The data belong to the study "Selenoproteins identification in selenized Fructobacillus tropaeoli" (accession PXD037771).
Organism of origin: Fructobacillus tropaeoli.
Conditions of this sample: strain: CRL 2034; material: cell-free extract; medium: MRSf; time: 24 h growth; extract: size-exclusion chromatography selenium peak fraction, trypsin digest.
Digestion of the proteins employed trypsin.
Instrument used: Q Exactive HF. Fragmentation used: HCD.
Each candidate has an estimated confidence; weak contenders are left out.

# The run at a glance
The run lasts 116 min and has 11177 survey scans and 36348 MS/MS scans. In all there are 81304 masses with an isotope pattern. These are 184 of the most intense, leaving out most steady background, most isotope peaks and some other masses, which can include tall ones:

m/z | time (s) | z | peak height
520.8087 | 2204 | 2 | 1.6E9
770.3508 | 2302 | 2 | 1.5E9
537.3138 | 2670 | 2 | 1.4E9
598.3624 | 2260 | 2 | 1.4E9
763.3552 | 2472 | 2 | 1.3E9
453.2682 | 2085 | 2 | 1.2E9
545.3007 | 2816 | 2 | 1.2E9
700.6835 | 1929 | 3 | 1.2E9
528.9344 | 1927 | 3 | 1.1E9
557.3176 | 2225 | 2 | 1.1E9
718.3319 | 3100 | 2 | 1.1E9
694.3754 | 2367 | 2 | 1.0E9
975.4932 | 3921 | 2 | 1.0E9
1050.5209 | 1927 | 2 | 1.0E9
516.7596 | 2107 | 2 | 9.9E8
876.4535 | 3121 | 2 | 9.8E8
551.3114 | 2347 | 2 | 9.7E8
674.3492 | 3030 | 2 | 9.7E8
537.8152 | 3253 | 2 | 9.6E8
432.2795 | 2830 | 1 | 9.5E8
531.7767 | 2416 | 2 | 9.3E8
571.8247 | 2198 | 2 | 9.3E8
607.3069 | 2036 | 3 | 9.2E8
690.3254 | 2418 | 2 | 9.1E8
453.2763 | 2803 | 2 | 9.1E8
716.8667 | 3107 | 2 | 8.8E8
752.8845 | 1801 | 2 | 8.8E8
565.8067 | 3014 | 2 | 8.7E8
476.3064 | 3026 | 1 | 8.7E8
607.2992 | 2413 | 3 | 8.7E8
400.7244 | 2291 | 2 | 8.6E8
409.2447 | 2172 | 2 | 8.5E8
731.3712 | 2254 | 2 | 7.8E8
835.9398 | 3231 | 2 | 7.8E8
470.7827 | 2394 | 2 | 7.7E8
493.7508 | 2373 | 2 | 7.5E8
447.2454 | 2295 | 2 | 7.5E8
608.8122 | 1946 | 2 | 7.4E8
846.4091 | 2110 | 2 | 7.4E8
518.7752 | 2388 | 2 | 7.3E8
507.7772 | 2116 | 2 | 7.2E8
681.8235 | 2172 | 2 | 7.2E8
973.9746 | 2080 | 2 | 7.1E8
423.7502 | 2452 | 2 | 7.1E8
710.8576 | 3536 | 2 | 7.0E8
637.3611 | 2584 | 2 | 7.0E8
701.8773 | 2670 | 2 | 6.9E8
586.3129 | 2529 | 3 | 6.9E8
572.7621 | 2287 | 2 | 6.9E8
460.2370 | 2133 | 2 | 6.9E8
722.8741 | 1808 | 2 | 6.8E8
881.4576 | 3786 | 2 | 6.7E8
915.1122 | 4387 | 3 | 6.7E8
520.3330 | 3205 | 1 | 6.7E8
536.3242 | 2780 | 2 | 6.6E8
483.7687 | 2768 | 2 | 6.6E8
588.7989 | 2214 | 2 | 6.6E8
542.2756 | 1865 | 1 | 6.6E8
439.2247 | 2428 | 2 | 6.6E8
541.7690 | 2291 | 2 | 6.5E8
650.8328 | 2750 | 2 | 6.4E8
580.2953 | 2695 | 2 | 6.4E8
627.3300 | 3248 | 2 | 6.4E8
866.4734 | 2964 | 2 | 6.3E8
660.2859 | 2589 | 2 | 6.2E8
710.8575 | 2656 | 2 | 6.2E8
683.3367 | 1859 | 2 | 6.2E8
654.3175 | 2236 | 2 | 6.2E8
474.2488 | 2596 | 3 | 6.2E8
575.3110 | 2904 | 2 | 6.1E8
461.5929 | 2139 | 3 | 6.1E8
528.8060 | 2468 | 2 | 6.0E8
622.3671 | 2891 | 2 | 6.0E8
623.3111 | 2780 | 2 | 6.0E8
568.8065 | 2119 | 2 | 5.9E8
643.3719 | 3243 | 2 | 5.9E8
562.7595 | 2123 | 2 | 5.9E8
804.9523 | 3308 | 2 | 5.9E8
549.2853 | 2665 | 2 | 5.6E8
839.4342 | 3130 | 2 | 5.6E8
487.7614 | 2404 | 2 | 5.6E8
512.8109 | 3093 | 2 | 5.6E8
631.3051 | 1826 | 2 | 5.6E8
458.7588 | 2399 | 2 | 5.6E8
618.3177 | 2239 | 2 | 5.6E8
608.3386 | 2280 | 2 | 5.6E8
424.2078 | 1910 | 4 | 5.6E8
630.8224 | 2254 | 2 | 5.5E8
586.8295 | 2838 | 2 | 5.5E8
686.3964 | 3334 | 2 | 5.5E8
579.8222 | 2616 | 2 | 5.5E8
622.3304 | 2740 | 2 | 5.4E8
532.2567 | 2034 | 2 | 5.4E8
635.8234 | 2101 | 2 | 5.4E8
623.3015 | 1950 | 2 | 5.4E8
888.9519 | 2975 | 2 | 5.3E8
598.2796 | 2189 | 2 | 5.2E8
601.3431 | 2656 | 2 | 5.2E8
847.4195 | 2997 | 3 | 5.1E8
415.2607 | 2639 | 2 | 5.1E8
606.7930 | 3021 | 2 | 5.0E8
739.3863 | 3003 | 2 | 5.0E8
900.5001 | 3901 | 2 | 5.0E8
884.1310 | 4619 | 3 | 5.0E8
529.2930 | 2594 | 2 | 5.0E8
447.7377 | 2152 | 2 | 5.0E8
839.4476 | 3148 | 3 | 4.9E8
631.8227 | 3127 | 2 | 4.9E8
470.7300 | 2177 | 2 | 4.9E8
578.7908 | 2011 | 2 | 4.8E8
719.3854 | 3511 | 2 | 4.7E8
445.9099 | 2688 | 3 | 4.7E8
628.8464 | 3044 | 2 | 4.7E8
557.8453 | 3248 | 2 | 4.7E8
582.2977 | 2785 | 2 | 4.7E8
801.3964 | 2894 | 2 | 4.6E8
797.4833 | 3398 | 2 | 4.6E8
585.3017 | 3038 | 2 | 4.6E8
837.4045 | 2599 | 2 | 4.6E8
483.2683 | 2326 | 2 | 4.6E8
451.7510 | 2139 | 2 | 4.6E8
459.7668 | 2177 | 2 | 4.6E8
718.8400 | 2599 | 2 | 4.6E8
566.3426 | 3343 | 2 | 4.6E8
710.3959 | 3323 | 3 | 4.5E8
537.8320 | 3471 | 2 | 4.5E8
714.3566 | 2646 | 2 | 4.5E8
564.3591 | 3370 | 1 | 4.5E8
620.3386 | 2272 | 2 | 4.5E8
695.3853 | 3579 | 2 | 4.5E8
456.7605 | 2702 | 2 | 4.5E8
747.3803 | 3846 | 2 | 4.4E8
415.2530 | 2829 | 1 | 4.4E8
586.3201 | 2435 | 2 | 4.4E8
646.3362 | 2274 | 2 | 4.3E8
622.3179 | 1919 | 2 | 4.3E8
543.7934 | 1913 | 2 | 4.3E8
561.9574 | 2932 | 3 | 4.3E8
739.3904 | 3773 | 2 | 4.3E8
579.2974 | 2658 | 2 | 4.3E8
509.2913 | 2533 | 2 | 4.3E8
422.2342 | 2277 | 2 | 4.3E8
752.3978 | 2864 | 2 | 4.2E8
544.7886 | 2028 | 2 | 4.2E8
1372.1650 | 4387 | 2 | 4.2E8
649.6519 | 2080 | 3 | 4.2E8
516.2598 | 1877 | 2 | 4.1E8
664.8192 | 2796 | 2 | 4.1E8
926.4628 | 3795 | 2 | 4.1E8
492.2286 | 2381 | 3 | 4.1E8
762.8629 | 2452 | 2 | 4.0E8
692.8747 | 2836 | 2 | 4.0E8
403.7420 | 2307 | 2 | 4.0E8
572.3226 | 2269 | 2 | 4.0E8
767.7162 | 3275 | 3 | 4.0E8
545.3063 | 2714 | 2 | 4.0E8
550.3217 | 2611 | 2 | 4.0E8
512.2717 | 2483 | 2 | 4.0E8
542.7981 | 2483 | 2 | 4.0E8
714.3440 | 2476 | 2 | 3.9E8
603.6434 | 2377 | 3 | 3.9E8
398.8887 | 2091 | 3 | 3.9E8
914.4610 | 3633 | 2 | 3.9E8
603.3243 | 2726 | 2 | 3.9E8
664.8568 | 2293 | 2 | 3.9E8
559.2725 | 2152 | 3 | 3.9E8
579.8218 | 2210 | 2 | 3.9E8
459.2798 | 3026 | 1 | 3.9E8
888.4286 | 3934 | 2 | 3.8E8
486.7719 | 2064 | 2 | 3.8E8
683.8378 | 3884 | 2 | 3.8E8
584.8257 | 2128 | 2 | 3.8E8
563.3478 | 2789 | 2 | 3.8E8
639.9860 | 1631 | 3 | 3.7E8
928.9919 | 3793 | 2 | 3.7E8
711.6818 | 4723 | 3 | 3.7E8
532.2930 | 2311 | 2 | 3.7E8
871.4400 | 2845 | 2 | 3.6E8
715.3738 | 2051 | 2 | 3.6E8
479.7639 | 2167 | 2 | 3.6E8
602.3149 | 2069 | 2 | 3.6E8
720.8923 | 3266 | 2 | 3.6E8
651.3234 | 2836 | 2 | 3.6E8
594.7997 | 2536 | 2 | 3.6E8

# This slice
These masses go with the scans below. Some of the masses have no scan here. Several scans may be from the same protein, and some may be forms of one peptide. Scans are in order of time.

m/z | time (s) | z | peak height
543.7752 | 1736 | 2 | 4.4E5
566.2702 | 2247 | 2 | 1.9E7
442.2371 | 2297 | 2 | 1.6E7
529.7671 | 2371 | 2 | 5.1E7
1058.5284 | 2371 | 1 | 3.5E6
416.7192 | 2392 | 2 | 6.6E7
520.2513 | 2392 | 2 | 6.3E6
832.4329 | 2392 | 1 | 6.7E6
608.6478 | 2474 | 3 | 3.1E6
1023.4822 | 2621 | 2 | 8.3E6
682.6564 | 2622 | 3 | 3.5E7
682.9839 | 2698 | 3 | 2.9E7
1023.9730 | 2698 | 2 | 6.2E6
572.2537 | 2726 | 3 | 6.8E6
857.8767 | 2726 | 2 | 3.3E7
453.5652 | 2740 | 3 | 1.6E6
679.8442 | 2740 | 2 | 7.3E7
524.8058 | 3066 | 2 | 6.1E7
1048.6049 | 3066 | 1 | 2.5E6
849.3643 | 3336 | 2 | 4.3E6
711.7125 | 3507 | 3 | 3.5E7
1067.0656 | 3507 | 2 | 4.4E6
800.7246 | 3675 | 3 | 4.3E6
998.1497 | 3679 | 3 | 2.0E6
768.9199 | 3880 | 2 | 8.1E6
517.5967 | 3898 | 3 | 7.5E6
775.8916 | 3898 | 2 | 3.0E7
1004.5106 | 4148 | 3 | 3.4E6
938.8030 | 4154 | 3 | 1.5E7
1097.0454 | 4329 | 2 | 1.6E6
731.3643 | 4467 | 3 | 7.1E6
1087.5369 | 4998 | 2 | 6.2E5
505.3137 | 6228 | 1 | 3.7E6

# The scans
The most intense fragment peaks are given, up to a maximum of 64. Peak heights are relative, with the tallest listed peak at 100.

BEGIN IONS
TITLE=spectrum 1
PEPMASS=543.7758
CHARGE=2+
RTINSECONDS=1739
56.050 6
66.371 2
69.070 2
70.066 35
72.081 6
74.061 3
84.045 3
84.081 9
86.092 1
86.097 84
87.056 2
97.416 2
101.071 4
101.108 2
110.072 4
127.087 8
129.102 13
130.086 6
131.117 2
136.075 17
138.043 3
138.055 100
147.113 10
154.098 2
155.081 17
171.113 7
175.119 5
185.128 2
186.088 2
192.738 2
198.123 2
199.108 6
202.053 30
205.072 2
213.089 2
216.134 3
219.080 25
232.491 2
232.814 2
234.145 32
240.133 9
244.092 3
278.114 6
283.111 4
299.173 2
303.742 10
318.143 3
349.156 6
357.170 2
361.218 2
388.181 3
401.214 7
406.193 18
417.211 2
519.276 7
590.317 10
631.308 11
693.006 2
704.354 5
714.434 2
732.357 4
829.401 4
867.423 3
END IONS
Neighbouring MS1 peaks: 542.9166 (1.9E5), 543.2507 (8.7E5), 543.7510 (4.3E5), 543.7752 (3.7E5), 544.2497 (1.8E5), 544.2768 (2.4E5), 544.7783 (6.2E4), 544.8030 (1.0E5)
Call: GSLPTTEPER, 0.98
Protein: Isoleucine--tRNA ligase (ileS, A0A3F3H804)
Fragment ions:
mz,ion
70.066,P immonium
74.061,T immonium
84.045,E-H2O immonium
86.097,L/I immonium
175.119,y1
240.133,b3-H2O
401.214,y3
406.193,y7-H2O 2+
631.308,y5
732.357,y6
829.401,y7
Looks chimeric with: AM(ox)YNALGDSK (2+, m/z 543.25): y1 147.113, b2 219.080, y2 234.145, y5 519.276, y6 590.317, y7 704.354, y8 867.423

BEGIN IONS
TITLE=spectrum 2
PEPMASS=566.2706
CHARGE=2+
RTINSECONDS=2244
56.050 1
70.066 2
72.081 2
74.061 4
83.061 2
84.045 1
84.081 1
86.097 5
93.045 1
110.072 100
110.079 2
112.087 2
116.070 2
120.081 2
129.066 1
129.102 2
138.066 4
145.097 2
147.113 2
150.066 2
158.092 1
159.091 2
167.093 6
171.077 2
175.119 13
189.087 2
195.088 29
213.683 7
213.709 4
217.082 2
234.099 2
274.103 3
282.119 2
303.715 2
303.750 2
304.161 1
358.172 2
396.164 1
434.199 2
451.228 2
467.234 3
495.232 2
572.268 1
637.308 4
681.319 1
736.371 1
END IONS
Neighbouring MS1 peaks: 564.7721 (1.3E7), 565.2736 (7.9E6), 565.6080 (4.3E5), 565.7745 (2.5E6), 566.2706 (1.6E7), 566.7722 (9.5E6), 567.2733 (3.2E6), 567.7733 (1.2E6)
Call: HGSNVWFER, 0.99
Protein: Isoleucine--tRNA ligase (ileS, A0A3F3H804)
Fragment ions:
mz,ion
72.081,V immonium
84.045,E-H2O immonium
110.072,H immonium
112.087,R-NH3 immonium
120.081,F immonium
158.092,y1-NH3
159.091,W immonium
167.093,a2
175.119,y1
195.088,b2
282.119,b3
304.161,y2
358.172,internal-GSNV
396.164,b4
434.199,y3-NH3
451.228,y3
467.234,a5
495.232,b5
637.308,y4
681.319,b6
736.371,y5

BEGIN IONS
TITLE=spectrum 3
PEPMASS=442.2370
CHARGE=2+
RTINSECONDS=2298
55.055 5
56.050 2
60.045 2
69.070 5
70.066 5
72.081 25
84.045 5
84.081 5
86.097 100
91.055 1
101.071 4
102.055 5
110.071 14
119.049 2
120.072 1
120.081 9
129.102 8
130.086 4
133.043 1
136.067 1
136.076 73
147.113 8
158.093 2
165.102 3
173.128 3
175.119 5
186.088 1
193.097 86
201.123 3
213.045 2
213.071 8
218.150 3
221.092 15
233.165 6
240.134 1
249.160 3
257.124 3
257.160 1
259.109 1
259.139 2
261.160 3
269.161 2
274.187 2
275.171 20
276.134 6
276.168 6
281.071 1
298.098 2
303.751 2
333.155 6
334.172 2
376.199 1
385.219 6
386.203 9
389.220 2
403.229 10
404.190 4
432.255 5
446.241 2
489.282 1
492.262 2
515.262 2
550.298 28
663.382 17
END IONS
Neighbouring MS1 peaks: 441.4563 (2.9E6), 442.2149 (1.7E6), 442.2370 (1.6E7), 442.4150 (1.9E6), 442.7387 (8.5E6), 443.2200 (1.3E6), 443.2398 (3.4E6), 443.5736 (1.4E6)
Call: GYIFQGAK, 0.99
Protein: Isoleucine--tRNA ligase (ileS, A0A3F3H804)
Fragment ions:
mz,ion
84.045,Q-NH3 immonium
84.081,K-NH3 immonium
86.097,L/I immonium
101.071,Q immonium
120.081,F immonium
129.102,y1-H2O
130.086,y1-NH3
136.076,Y immonium
147.113,y1
158.093,internal-QG-CO
186.088,internal-QG
193.097,a2
201.123,y2-NH3
218.150,y2
221.092,b2
233.165,internal-IF-CO
257.124,internal-QGA
257.160,y3-H2O
261.160,internal-IF
275.171,y3
276.134,internal-FQ
333.155,internal-FQG
334.172,b3
385.219,y4-H2O
386.203,y4-NH3
389.220,internal-IFQ
403.229,y4
404.190,internal-FQGA
446.241,internal-IFQG
550.298,y5
663.382,y6

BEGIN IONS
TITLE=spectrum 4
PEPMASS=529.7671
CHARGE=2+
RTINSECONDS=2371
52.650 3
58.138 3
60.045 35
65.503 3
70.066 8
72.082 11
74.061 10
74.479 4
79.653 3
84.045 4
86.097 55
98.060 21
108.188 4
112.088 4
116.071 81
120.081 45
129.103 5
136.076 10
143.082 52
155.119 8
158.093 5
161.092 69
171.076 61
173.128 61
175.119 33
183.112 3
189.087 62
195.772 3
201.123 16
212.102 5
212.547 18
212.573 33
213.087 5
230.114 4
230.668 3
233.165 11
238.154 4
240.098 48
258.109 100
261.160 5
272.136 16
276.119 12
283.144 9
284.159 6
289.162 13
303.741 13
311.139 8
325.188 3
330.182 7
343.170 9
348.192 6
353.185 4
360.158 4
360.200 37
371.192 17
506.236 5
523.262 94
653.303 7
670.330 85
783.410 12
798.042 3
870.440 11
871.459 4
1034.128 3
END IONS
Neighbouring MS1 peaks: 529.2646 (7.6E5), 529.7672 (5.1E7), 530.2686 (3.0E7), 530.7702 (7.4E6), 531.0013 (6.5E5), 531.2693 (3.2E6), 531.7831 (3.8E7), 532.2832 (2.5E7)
Call: STSLFYANR, 0.99
Protein: Isoleucine--tRNA ligase (ileS, A0A3F3H804)
Fragment ions:
mz,ion
60.045,a1
74.061,T immonium
86.097,L/I immonium
112.088,R-NH3 immonium
120.081,F immonium
136.076,Y immonium
158.093,y1-NH3
161.092,a2
171.076,b2-H2O
173.128,internal-SL-CO
175.119,y1
183.112,internal-SL-H2O
189.087,b2
201.123,internal-SL
233.165,internal-LF-CO
258.109,b3-H2O
261.160,internal-LF
272.136,y2-NH3
276.119,b3
283.144,internal-FY-CO
289.162,y2
311.139,internal-FY
330.182,internal-SLF-H2O
343.170,y3-NH3
348.192,internal-SLF
360.200,y3
371.192,b4-H2O
506.236,y4-NH3
523.262,y4
653.303,y5-NH3
670.330,y5
783.410,y6
870.440,y7

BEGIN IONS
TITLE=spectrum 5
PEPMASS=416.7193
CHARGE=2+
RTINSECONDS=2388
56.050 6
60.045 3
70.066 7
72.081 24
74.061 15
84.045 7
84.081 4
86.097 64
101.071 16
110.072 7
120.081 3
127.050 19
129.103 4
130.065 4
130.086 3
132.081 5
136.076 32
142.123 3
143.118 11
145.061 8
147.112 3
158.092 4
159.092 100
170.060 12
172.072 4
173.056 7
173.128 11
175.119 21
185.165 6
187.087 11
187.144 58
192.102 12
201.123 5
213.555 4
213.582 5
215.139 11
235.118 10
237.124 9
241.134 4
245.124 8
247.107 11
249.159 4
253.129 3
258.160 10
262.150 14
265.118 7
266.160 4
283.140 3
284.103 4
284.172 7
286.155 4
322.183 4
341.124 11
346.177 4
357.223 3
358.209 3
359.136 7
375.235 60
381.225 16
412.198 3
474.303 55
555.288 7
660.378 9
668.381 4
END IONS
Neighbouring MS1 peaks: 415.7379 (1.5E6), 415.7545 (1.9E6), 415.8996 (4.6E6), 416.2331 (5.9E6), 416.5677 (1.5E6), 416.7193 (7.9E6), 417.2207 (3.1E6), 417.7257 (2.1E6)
Call: GDWVISR, 0.99
Protein: Isoleucine--tRNA ligase (ileS, A0A3F3H804)
Fragment ions:
mz,ion
60.045,S immonium
72.081,V immonium
86.097,L/I immonium
145.061,a2
158.092,y1-NH3
159.092,W immonium
173.056,b2
173.128,internal-IS-CO
175.119,y1
201.123,internal-IS
245.124,y2-NH3
258.160,internal-WV-CO
262.150,y2
286.155,internal-WV
322.183,y5-NH3 2+
341.124,b3-H2O
357.223,y3-H2O
358.209,y3-NH3
359.136,b3
375.235,y3
474.303,y4
660.378,y5

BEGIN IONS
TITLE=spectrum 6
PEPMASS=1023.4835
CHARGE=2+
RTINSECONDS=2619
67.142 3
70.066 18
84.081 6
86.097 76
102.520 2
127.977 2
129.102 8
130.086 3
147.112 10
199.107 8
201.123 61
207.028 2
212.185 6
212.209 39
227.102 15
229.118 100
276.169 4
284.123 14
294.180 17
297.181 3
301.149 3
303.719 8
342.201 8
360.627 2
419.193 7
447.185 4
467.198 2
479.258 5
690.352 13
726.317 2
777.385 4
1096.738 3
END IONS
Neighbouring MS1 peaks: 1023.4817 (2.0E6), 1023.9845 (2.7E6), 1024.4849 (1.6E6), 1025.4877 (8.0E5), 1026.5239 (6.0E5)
Call: DLLPEGYTNEHSPNGQFK, 0.90
Protein: Isoleucine--tRNA ligase (ileS, A0A3F3H804)
Fragment ions:
mz,ion
70.066,P immonium
84.081,K-NH3 immonium
86.097,L/I immonium
129.102,y1-H2O
130.086,y1-NH3
147.112,y1
199.107,internal-PE-CO
201.123,a2
227.102,internal-PE
229.118,b2
276.169,y2-H2O
284.123,internal-PEG
294.180,y2
342.201,b3
447.185,internal-PEGY
479.258,y4
690.352,y6
777.385,y7

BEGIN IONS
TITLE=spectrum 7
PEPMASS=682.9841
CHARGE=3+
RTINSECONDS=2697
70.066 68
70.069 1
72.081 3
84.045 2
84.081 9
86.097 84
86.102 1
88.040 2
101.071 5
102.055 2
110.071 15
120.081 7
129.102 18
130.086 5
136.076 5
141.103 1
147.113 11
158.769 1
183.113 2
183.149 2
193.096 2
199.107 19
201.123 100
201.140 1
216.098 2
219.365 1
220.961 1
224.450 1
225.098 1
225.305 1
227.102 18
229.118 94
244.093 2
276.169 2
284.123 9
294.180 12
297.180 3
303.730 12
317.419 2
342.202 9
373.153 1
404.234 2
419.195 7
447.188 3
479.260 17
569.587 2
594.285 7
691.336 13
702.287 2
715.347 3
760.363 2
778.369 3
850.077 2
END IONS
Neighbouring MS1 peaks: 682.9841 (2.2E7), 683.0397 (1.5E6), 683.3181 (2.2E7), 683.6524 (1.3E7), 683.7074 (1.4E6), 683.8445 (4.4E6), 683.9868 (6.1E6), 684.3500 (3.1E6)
Against scan 6, the neutral mass is about 0.98 Da heavier. The peaks in common include scan 6's b2, b3, y1, y2 and y4. Shifted by that mass: that scan's y6 to 691.336, y7 to 778.369.
Call: DLLPEGYTNEHSPN(deam)GQFK, 0.90
Protein: Isoleucine--tRNA ligase (ileS, A0A3F3H804)
Fragment ions:
mz,ion
70.066,P immonium
84.045,E-H2O immonium
84.081,K-NH3 immonium
86.097,L/I immonium
88.040,a1
101.071,Q immonium
102.055,E immonium
110.071,H immonium
120.081,F immonium
129.102,y1-H2O
130.086,y1-NH3
136.076,Y immonium
147.113,y1
199.107,internal-PE-CO
201.123,a2
216.098,internal-TN
225.098,internal-HS
227.102,internal-PE
229.118,b2
244.093,internal-NE
276.169,y2-H2O
284.123,internal-PEG
294.180,y2
342.202,b3
447.188,internal-PEGY
479.260,y4
594.285,y5
691.336,y6
760.363,y7-H2O
778.369,y7

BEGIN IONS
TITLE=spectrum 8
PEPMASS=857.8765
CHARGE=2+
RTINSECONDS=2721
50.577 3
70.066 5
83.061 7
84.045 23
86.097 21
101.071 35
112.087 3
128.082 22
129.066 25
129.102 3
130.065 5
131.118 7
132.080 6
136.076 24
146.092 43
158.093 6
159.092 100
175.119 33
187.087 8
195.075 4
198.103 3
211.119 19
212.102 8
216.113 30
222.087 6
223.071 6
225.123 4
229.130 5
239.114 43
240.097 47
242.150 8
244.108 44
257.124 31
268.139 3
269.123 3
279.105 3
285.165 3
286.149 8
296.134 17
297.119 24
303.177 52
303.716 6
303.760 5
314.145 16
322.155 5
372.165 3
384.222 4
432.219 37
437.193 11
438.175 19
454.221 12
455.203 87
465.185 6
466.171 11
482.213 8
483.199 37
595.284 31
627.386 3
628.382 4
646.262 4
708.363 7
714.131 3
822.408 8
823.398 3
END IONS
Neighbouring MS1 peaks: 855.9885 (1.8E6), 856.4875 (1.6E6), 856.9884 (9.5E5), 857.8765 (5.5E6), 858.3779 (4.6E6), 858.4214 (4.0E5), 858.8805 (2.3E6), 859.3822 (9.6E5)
Call: QQGWYDDNLYEQR, 0.99
Protein: Isoleucine--tRNA ligase (ileS, A0A3F3H804)
Fragment ions:
mz,ion
84.045,E-H2O immonium
86.097,L/I immonium
101.071,a1
112.087,R-NH3 immonium
136.076,Y immonium
158.093,y1-NH3
159.092,W immonium
175.119,y1
216.113,internal-GW-CO
229.130,a2
239.114,b2-H2O
240.097,b2-NH3
244.108,internal-GW
257.124,b2
285.165,y2-H2O
286.149,a3
296.134,b3-H2O
297.119,b3-NH3
303.177,y2
314.145,b3
372.165,internal-QGW
432.219,y3
482.213,b4-H2O
483.199,b4-NH3
595.284,y4
646.262,b5-NH3
708.363,y5
822.408,y6

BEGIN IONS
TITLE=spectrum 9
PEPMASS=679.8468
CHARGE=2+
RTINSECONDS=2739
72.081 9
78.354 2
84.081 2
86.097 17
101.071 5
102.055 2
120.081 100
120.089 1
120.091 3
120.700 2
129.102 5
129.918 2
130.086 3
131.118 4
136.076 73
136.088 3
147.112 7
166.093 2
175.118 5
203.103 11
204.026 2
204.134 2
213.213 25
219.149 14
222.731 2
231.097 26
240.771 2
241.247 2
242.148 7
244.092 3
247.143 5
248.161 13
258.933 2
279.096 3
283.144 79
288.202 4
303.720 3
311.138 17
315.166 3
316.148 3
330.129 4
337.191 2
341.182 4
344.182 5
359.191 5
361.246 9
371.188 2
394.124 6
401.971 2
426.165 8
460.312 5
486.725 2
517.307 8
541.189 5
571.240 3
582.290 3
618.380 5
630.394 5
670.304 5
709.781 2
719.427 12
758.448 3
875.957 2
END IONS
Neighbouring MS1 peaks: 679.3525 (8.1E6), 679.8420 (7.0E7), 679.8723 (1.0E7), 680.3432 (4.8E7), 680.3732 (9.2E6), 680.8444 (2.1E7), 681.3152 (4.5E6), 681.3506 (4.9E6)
Call: FYDDVTGTVITK, 0.99
Protein: Isoleucine--tRNA ligase (ileS, A0A3F3H804)
Fragment ions:
mz,ion
72.081,V immonium
84.081,K-NH3 immonium
86.097,L/I immonium
120.081,F immonium
129.102,y1-H2O
130.086,y1-NH3
136.076,Y immonium
147.112,y1
248.161,y2
279.096,internal-YD
283.144,a2
311.138,b2
316.148,internal-DVT
330.129,internal-DDV
359.191,internal-VTGT
361.246,y3
394.124,internal-YDD
426.165,b3
460.312,y4
541.189,b4
618.380,y6
719.427,y7

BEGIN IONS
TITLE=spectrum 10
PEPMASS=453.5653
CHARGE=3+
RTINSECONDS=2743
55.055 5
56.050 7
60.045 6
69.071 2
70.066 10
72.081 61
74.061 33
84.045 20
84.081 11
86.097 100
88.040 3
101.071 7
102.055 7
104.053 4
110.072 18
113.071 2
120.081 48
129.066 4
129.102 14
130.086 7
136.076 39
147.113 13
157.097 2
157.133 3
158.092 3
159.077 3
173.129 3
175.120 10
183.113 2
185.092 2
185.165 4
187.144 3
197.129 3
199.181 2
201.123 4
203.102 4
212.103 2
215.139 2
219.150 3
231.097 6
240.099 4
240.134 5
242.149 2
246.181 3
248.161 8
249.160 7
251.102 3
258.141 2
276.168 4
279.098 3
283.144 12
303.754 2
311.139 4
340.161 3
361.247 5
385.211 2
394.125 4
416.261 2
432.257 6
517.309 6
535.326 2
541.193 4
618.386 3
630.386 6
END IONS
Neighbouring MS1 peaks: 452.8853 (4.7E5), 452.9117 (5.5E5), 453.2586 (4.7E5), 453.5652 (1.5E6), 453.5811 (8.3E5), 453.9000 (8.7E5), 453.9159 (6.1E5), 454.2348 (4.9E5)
Same neutral mass as scan 9, at another charge and at about the same time. The peaks in common include scan 9's b2, b4, y1, y2, y3 and y6.
Call: FYDDVTGTVITK, 0.98
Protein: Isoleucine--tRNA ligase (ileS, A0A3F3H804)
Fragment ions:
mz,ion
72.081,V immonium
74.061,y1 2+
84.081,K-NH3 immonium
86.097,L/I immonium
88.040,D immonium
120.081,F immonium
129.102,y1-H2O
130.086,y1-NH3
136.076,Y immonium
147.113,y1
159.077,internal-TG
173.129,internal-VT-CO
183.113,internal-VT-H2O
187.144,internal-IT-CO
197.129,internal-IT-H2O
201.123,internal-VT
215.139,internal-IT
248.161,y2
251.102,internal-YD-CO
279.098,internal-YD
283.144,a2
311.139,b2
361.247,y3
394.125,internal-YDD
541.193,b4
618.386,y6

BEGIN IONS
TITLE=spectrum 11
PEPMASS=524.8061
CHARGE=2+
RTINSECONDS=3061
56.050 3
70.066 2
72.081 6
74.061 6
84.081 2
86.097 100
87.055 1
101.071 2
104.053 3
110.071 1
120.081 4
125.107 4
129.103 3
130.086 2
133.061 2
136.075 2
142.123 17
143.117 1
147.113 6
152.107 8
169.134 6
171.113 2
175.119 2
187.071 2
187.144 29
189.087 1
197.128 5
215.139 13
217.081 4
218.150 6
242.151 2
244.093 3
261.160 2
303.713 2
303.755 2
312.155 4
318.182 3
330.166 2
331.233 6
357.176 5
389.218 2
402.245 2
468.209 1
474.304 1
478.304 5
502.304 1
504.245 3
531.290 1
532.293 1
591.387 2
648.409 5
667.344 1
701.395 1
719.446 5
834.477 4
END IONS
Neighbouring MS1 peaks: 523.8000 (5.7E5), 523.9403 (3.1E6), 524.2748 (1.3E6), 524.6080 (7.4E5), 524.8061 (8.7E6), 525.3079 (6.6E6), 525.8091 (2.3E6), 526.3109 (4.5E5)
Call: LTDAGLFLAK, 0.99
Protein: Isoleucine--tRNA ligase (ileS, A0A3F3H804)
Fragment ions:
mz,ion
74.061,T immonium
84.081,K-NH3 immonium
86.097,L/I immonium
120.081,F immonium
129.103,y1-H2O
130.086,y1-NH3
143.117,internal-GL-CO
147.113,y1
171.113,internal-GL
187.071,internal-DA
187.144,a2
189.087,internal-TD-CO
197.128,b2-H2O
215.139,b2
217.081,internal-TD
218.150,y2
242.151,internal-AGL
244.093,internal-DAG
261.160,internal-LF
312.155,b3-H2O
318.182,internal-GLF
330.166,b3
331.233,y3
357.176,internal-DAGL
389.218,internal-AGLF
478.304,y4
591.387,y5
648.409,y6
719.446,y7
834.477,y8

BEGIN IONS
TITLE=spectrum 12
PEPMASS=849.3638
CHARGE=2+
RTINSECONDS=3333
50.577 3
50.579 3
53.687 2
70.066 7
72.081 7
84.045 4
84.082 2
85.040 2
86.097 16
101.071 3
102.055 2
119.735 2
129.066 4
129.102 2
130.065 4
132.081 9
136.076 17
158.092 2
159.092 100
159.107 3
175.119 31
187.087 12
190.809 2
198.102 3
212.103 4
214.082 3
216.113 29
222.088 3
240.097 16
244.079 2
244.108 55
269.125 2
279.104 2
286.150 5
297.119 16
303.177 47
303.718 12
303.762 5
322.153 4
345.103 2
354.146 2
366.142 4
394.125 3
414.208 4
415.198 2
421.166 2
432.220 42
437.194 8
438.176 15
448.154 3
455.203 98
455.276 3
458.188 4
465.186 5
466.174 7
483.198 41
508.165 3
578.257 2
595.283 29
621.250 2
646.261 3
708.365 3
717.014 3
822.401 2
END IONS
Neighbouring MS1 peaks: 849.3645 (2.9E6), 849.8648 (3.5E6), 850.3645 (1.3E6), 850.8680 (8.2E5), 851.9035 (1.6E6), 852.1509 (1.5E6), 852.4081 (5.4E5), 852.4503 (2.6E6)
Compared with scan 8, this peptide measures about 17.03 Da lighter. Recurring here: that scan's y1, y2, y3, y4 and y5. Moved by the same mass: scan 8's b2 to 240.097, b3 to 297.119.
Call: (pyro)-QQGWYDDNLYEQR, 0.99
Protein: Isoleucine--tRNA ligase (ileS, A0A3F3H804)
Fragment ions:
mz,ion
84.045,a1
86.097,L/I immonium
101.071,Q immonium
102.055,E immonium
136.076,Y immonium
158.092,y1-NH3
159.092,W immonium
175.119,y1
212.103,a2
216.113,internal-GW-CO
222.088,b2-H2O
240.097,b2
244.108,internal-GW
269.125,a3
286.150,y2-NH3
297.119,b3
303.177,y2
345.103,internal-DDN
394.125,internal-YDD
414.208,y3-H2O
432.220,y3
455.203,a4
458.188,internal-DDNL
465.186,b4-H2O
466.174,b4-NH3
483.198,b4
508.165,internal-YDDN
578.257,y4-NH3
595.283,y4
646.261,b5
708.365,y5

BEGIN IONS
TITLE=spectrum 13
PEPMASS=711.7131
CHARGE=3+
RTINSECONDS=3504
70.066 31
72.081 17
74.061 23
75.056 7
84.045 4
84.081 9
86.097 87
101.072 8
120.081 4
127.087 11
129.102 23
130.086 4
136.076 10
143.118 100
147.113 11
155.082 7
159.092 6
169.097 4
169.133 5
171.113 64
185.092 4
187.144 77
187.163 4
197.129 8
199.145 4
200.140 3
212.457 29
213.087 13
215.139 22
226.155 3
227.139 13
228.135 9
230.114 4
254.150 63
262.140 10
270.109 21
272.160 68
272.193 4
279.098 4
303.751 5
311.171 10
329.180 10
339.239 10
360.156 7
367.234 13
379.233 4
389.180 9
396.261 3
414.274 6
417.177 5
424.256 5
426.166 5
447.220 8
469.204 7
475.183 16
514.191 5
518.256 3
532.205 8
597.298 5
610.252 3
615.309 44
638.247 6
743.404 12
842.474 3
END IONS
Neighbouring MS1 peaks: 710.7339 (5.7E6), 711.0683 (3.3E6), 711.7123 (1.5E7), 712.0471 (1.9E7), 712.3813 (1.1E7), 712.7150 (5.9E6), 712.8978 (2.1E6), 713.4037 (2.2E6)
Call: GITLGPDFDYVLVKPAGQDK, 0.90
Protein: Isoleucine--tRNA ligase (ileS, A0A3F3H804)
Fragment ions:
mz,ion
70.066,P immonium
72.081,V immonium
74.061,y1 2+
84.045,Q-NH3 immonium
84.081,K-NH3 immonium
86.097,L/I immonium
101.072,Q immonium
120.081,F immonium
127.087,internal-GP-CO
129.102,y1-H2O
130.086,y1-NH3
136.076,Y immonium
143.118,a2
147.113,y1
155.082,internal-GP
169.097,internal-PA
171.113,b2
185.092,internal-PD-CO
187.144,internal-IT-CO
197.129,internal-IT-H2O
213.087,internal-PD
215.139,internal-IT
226.155,internal-KP
254.150,b3-H2O
262.140,y2
270.109,internal-GPD
272.160,b3
279.098,internal-DY
360.156,internal-PDF
367.234,b4-H2O
396.261,internal-VKPA
417.177,internal-GPDF
424.256,b5-H2O
426.166,internal-FDY
447.220,y4
469.204,internal-PAGQD
475.183,internal-PDFD
518.256,y5
597.298,y6-H2O
615.309,y6
638.247,internal-PDFDY
743.404,y7
842.474,y8

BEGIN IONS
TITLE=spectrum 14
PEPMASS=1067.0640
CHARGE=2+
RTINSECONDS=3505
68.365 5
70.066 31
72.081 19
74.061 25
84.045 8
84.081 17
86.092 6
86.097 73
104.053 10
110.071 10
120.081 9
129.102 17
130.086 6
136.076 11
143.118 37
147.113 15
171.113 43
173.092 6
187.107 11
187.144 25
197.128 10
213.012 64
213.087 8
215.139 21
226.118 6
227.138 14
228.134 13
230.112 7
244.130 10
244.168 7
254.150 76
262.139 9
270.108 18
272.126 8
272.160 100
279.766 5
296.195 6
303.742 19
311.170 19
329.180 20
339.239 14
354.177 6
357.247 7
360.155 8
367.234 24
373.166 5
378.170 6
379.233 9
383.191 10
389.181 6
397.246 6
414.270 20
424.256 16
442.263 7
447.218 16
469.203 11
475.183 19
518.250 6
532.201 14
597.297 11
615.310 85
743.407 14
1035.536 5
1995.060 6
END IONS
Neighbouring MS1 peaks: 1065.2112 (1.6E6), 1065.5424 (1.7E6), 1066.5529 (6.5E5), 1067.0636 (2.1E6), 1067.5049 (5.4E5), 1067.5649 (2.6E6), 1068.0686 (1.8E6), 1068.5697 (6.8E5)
The same neutral mass as scan 13, at another charge and at about the same time. The peaks in common include scan 13's b2, b3, y1, y2, y4, y5, y6 and y7.
Call: GITLGPDFDYVLVKPAGQDK, 0.90
Protein: Isoleucine--tRNA ligase (ileS, A0A3F3H804)
Fragment ions:
mz,ion
70.066,P immonium
72.081,V immonium
74.061,T immonium
84.045,Q-NH3 immonium
84.081,K-NH3 immonium
86.097,L/I immonium
120.081,F immonium
129.102,y1-H2O
130.086,y1-NH3
136.076,Y immonium
143.118,a2
147.113,y1
171.113,b2
187.144,internal-IT-CO
197.128,internal-IT-H2O
213.087,internal-PD
215.139,internal-IT
226.118,internal-PAG
244.130,y2-H2O
244.168,a3
254.150,b3-H2O
262.139,y2
270.108,internal-GPD
272.160,b3
354.177,internal-PAGQ
360.155,internal-PDF
367.234,b4-H2O
373.166,y3-NH3
383.191,internal-LGPD
414.270,a5
424.256,b5-H2O
442.263,b5
447.218,y4
469.203,internal-PAGQD
475.183,internal-PDFD
518.250,y5
597.297,y6-H2O
615.310,y6
743.407,y7

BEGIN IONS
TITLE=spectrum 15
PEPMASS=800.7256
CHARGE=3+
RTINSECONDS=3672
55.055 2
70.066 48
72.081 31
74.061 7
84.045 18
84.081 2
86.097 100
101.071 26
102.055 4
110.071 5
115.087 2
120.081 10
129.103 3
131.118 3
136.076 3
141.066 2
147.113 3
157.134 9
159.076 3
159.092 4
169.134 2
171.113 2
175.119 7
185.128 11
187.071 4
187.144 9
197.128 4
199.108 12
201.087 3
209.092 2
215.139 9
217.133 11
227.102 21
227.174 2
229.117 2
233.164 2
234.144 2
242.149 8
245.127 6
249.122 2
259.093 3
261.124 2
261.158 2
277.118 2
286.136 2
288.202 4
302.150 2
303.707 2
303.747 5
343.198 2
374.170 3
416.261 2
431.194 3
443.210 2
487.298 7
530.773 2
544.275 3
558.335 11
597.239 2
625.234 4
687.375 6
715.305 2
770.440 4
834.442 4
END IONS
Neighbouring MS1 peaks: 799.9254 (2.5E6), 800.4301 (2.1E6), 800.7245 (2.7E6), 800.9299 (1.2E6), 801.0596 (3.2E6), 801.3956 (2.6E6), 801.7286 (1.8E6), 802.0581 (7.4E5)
Call: ADWDHPYITLQPEFEAAQLR, 0.98
Protein: Isoleucine--tRNA ligase (ileS, A0A3F3H804)
Fragment ions:
mz,ion
70.066,P immonium
74.061,T immonium
84.045,E-H2O immonium
86.097,L/I immonium
101.071,Q immonium
102.055,E immonium
110.071,H immonium
120.081,F immonium
136.076,Y immonium
159.076,a2
159.092,W immonium
175.119,y1
187.071,b2
187.144,internal-IT-CO
197.128,internal-IT-H2O
199.108,internal-PE-CO
201.087,internal-EA
209.092,internal-PE-H2O
215.139,internal-IT
227.102,internal-PE
242.149,internal-LQ
249.122,internal-EF-CO
261.124,internal-PY
277.118,internal-EF
288.202,y2
343.198,internal-TLQ
374.170,internal-PEF
416.261,y3
487.298,y4
530.773,y9 2+
558.335,y5
597.239,a5
625.234,b5
687.375,y6
834.442,y7

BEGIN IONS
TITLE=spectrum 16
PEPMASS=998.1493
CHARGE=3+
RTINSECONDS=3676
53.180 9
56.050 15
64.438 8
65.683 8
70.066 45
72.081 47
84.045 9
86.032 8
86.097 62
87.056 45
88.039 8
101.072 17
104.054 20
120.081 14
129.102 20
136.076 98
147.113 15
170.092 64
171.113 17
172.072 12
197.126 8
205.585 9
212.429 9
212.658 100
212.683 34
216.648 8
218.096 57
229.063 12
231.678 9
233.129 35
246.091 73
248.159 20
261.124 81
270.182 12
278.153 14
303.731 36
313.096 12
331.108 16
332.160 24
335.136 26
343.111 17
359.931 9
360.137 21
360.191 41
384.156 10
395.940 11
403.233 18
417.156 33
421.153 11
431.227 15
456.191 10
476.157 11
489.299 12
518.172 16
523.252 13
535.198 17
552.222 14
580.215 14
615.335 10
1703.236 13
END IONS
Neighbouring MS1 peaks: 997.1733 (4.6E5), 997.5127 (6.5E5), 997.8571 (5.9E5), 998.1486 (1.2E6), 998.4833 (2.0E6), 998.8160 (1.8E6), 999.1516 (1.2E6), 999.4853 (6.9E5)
Call: NMNGYYAPYVPGWDTHGLPIEQQLTK, 0.90
Protein: Isoleucine--tRNA ligase (ileS, A0A3F3H804)
Fragment ions:
mz,ion
70.066,P immonium
72.081,V immonium
84.045,E-H2O immonium
86.097,L/I immonium
87.056,a1
88.039,D immonium
101.072,Q immonium
104.054,M immonium
129.102,y1-H2O
136.076,Y immonium
147.113,y1
171.113,internal-GL
172.072,internal-NG
218.096,a2
229.063,b2-NH3
233.129,internal-PY-CO
246.091,b2
248.159,y2
261.124,internal-PY
332.160,internal-YAP
335.136,internal-NGY
343.111,b3-NH3
360.137,b3
360.191,internal-PYV
384.156,internal-GYY
417.156,b4
431.227,internal-APYV
456.191,internal-PGWD
489.299,y4
552.222,a5
580.215,b5

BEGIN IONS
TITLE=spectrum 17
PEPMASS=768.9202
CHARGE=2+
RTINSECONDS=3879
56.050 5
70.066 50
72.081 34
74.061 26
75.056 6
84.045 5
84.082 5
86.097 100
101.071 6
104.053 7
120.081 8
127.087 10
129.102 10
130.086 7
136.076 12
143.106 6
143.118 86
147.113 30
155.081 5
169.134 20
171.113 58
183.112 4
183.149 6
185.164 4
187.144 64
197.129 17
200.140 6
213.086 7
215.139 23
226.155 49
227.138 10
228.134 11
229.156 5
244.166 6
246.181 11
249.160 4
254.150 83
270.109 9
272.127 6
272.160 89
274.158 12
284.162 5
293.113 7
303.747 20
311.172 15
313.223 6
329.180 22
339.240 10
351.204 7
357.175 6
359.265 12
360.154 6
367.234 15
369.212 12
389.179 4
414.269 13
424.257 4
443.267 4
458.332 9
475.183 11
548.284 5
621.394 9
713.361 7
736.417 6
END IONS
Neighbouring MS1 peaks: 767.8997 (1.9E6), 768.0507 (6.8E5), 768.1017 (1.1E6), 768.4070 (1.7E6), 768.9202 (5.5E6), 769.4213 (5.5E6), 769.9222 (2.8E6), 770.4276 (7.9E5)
Relative to scan 14, the neutral mass is about 596.29 Da lighter. Shared peaks include scan 14's b2, b3 and y1.
Call: GITLGPDFDYVLVK, 0.99
Protein: Isoleucine--tRNA ligase (ileS, A0A3F3H804)
Fragment ions:
mz,ion
70.066,P immonium
72.081,V immonium
74.061,T immonium
84.082,K-NH3 immonium
86.097,L/I immonium
120.081,F immonium
127.087,internal-GP-CO
129.102,y1-H2O
130.086,y1-NH3
136.076,Y immonium
143.118,a2
147.113,y1
155.081,internal-GP
171.113,b2
187.144,internal-IT-CO
197.129,internal-IT-H2O
213.086,internal-PD
215.139,internal-IT
229.156,y2-NH3
244.166,a3
246.181,y2
254.150,b3-H2O
270.109,internal-GPD
272.160,b3
359.265,y3
360.154,internal-PDF
367.234,b4-H2O
369.212,internal-TLGP
424.257,b5-H2O
458.332,y4
475.183,internal-PDFD
548.284,y9 2+
621.394,y5
736.417,y6

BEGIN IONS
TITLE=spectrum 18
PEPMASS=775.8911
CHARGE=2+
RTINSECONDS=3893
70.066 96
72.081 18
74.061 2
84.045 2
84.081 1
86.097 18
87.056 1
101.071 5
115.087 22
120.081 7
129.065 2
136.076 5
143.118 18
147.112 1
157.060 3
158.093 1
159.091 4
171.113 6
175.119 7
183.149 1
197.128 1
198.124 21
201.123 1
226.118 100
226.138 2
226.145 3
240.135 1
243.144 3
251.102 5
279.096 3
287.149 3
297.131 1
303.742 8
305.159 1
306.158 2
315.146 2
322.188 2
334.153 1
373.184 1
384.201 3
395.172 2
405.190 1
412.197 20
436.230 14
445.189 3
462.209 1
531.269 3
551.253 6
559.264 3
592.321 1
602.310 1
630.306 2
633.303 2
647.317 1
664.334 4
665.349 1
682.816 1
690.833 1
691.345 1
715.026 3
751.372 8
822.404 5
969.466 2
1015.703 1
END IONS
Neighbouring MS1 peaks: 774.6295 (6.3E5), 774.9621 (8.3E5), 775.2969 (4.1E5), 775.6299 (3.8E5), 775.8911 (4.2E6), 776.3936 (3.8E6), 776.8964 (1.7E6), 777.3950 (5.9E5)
Call: AVPQWFASIDNFR, 0.99
Protein: Isoleucine--tRNA ligase (ileS, A0A3F3H804)
Fragment ions:
mz,ion
70.066,P immonium
72.081,V immonium
84.045,Q-NH3 immonium
86.097,L/I immonium
87.056,N immonium
101.071,Q immonium
120.081,F immonium
143.118,a2
158.093,y1-NH3
159.091,W immonium
171.113,b2
175.119,y1
197.128,internal-VP
198.124,internal-PQ-CO
201.123,internal-SI
226.118,internal-PQ
287.149,internal-QW-CO
305.159,y2-NH3
306.158,internal-WF-CO
315.146,internal-QW
322.188,y2
334.153,internal-WF
405.190,internal-WFA
412.197,internal-PQW
436.230,y3
462.209,internal-QWF
551.253,y4
559.264,internal-PQWF
633.303,y10-H2O 2+
647.317,y5-NH3
664.334,y5
690.833,y11 2+
751.372,y6
822.404,y7
969.466,y8

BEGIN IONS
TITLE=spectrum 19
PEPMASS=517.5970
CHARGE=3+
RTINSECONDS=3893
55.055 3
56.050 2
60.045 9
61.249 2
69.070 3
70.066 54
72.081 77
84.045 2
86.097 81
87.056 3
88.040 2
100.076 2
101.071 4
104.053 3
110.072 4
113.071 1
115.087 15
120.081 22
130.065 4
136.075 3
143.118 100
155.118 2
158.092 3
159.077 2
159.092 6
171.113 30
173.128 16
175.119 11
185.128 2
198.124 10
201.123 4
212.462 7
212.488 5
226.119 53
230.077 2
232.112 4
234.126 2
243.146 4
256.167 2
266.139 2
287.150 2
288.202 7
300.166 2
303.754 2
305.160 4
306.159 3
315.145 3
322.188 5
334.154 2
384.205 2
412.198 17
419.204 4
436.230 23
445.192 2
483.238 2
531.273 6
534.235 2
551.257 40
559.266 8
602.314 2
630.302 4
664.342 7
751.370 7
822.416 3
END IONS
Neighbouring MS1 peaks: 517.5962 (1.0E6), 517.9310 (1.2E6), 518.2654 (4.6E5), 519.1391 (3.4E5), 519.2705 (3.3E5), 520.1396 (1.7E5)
The same neutral mass as scan 18, in a different charge state and at about the same time. Recurring here: scan 18's b2, y1, y2, y3, y4, y5, y6 and y7.
Call: AVPQWFASIDNFR, 0.99
Protein: Isoleucine--tRNA ligase (ileS, A0A3F3H804)
Fragment ions:
mz,ion
60.045,S immonium
70.066,P immonium
72.081,V immonium
84.045,Q-NH3 immonium
86.097,L/I immonium
87.056,N immonium
88.040,D immonium
101.071,Q immonium
120.081,F immonium
143.118,a2
158.092,y1-NH3
159.077,internal-AS
159.092,W immonium
171.113,b2
173.128,internal-SI-CO
175.119,y1
198.124,internal-PQ-CO
201.123,internal-SI
226.119,internal-PQ
230.077,internal-DN
287.150,internal-QW-CO
305.160,y2-NH3
306.159,internal-WF-CO
315.145,internal-QW
322.188,y2
334.154,internal-WF
412.198,internal-PQW
419.204,y3-NH3
436.230,y3
534.235,y4-NH3
551.257,y4
559.266,internal-PQWF
630.302,internal-PQWFA
664.342,y5
751.370,y6
822.416,y7

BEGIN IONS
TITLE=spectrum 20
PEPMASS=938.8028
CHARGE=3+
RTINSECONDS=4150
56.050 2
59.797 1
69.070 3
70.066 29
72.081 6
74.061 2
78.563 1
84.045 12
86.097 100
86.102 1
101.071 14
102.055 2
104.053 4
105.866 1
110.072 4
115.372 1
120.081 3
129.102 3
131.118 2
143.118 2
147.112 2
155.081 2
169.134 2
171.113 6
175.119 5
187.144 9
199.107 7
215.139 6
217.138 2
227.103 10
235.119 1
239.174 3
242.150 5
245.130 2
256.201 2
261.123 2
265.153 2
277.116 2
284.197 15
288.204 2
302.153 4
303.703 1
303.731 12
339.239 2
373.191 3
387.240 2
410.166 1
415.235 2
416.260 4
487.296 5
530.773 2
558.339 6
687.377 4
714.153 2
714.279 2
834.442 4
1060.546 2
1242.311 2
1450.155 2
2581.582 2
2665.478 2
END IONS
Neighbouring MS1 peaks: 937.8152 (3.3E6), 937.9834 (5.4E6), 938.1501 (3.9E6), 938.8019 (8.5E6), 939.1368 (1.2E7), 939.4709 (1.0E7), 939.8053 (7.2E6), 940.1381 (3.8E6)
Against scan 15, this peptide measures about 414.23 Da heavier. The peaks in common include scan 15's y1, y2, y3, y4, y5, y6, y7 and y9 2+.
Call: LGIMADWDHPYITLQPEFEAAQLR, 0.90
Protein: Isoleucine--tRNA ligase (ileS, A0A3F3H804)
Fragment ions:
mz,ion
70.066,P immonium
74.061,T immonium
84.045,E-H2O immonium
86.097,L/I immonium
101.071,Q immonium
102.055,E immonium
104.053,M immonium
110.072,H immonium
120.081,F immonium
143.118,a2
171.113,b2
175.119,y1
187.144,internal-IT-CO
199.107,internal-PE-CO
215.139,internal-IT
217.138,internal-IM-CO
227.103,internal-PE
235.119,internal-HP
242.150,internal-LQ
245.130,internal-IM
256.201,a3
261.123,internal-PY
277.116,internal-EF
284.197,b3
288.204,y2
302.153,internal-GIM
373.191,internal-GIMA
387.240,a4
415.235,b4
416.260,y3
487.296,y4
530.773,y9 2+
558.339,y5
687.377,y6
834.442,y7
1060.546,y9

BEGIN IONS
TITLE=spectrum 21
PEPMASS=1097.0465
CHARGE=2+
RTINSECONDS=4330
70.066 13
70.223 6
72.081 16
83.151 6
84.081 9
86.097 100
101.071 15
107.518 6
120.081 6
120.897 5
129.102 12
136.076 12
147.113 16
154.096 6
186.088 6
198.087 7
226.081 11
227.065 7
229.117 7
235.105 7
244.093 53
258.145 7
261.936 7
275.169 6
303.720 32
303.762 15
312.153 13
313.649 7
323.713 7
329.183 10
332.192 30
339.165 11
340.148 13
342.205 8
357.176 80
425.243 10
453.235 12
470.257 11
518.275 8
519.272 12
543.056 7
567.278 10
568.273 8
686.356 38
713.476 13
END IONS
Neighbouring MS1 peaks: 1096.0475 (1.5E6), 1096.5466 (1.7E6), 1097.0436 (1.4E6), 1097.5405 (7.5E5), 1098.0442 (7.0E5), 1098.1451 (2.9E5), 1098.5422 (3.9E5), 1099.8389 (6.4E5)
Call: QDILDQIDGVNFFPAWGQK at M+2, 0.90
Protein: Isoleucine--tRNA ligase (ileS, A0A3F3H804)
Fragment ions:
mz,ion
70.066,P immonium
72.081,V immonium
84.081,K-NH3 immonium
86.097,L/I immonium
101.071,a1
120.081,F immonium
129.102,y1-H2O
147.113,y1
186.088,internal-GQ
226.081,b2-H2O
227.065,b2-NH3
229.117,internal-DI
244.093,b2
258.145,y2-NH3
275.169,y2
329.183,a3
332.192,y3
339.165,b3-H2O
340.148,b3-NH3
357.176,b3
453.235,b4-NH3
470.257,b4
518.275,y4
567.278,b5-H2O
686.356,y6

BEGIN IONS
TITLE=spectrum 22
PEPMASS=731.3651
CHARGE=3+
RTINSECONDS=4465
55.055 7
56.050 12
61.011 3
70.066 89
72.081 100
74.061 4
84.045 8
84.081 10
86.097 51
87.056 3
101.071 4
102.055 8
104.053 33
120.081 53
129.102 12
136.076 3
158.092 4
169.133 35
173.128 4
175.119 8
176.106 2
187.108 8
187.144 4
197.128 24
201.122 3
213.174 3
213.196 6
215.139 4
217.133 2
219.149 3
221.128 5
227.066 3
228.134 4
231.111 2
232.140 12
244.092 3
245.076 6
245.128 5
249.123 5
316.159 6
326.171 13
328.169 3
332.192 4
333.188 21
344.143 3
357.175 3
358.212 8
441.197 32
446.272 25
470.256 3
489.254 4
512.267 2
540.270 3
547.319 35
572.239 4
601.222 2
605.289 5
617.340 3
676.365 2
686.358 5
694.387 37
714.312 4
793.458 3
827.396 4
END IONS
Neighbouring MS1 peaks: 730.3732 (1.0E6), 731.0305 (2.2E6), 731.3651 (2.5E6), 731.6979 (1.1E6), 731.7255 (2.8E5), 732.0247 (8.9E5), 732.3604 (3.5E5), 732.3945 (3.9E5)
Call: unknown

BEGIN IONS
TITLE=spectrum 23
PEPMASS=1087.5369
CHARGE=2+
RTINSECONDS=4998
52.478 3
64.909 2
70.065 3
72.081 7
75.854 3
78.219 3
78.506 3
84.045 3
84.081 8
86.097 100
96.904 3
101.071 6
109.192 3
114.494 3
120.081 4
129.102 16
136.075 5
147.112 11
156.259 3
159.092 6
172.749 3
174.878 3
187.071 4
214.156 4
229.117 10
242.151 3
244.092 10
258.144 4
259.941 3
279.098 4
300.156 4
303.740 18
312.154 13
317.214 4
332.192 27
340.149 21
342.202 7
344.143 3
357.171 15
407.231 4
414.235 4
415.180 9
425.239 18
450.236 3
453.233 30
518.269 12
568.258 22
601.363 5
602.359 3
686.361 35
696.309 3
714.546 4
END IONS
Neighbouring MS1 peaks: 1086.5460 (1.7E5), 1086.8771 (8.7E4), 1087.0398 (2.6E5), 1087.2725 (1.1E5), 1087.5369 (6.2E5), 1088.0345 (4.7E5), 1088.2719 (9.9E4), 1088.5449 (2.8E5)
Call: (pyro)-QDILDQIDGVNFFPAWGQK, 0.90
Protein: Isoleucine--tRNA ligase (ileS, A0A3F3H804)
Fragment ions:
mz,ion
70.065,P immonium
72.081,V immonium
84.045,a1
84.081,K-NH3 immonium
86.097,L/I immonium
101.071,Q immonium
120.081,F immonium
129.102,y1-H2O
147.112,y1
159.092,W immonium
214.156,internal-QI-CO
229.117,internal-DI
242.151,internal-QI
244.092,internal-DQ
258.144,y2-NH3
312.154,a3
332.192,y3
340.149,b3
342.202,internal-DIL
425.239,a4
453.233,b4
518.269,y4
568.258,b5
686.361,y6

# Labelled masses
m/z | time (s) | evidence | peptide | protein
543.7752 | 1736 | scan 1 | GSLPTTEPER | ileS
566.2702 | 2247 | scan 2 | HGSNVWFER | ileS
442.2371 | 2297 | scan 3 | GYIFQGAK | ileS
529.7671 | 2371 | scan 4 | STSLFYANR | ileS
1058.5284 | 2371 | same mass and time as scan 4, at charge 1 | STSLFYANR | ileS
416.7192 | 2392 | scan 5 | GDWVISR | ileS
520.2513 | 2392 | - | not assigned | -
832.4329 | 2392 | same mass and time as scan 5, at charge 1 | GDWVISR | ileS
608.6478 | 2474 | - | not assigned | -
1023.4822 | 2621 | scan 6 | DLLPEGYTNEHSPNGQFK | ileS
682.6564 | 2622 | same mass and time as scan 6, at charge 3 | DLLPEGYTNEHSPNGQFK | ileS
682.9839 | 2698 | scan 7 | DLLPEGYTNEHSPN(deam)GQFK | ileS
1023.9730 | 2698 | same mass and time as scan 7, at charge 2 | DLLPEGYTNEHSPN(deam)GQFK | ileS
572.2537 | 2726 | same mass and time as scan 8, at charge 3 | QQGWYDDNLYEQR | ileS
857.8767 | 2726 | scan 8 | QQGWYDDNLYEQR | ileS
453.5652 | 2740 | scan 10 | FYDDVTGTVITK | ileS
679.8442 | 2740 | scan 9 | FYDDVTGTVITK | ileS
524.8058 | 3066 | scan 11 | LTDAGLFLAK | ileS
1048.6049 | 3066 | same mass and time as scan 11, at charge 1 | LTDAGLFLAK | ileS
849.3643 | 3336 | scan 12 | (pyro)-QQGWYDDNLYEQR | ileS
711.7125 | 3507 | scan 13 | GITLGPDFDYVLVKPAGQDK | ileS
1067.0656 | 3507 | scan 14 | GITLGPDFDYVLVKPAGQDK | ileS
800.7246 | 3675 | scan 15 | ADWDHPYITLQPEFEAAQLR | ileS
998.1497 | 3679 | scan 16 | NMNGYYAPYVPGWDTHGLPIEQQLTK | ileS
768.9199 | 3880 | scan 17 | GITLGPDFDYVLVK | ileS
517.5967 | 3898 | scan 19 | AVPQWFASIDNFR | ileS
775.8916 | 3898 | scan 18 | AVPQWFASIDNFR | ileS
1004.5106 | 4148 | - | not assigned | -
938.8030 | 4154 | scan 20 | LGIMADWDHPYITLQPEFEAAQLR | ileS
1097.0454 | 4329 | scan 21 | QDILDQIDGVNFFPAWGQK at M+2 | ileS
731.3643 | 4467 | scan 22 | not assigned | -
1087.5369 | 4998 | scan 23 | (pyro)-QDILDQIDGVNFFPAWGQK | ileS
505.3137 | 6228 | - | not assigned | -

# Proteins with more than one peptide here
- Scans 1, 2, 3, 4, 5, 6, 7, 8, 9, 10, 11, 12, 13, 14, 15, 16, 17, 18, 19, 20, 21 and 23: 16 peptides of Isoleucine--tRNA ligase (ileS, A0A3F3H804). These scans cover residues 18-40, 82-107, 142-165, 174-181, 205-213, 242-261, 368-389, 410-441, 451-457, 492-500 and 504-521 of its 932 residues.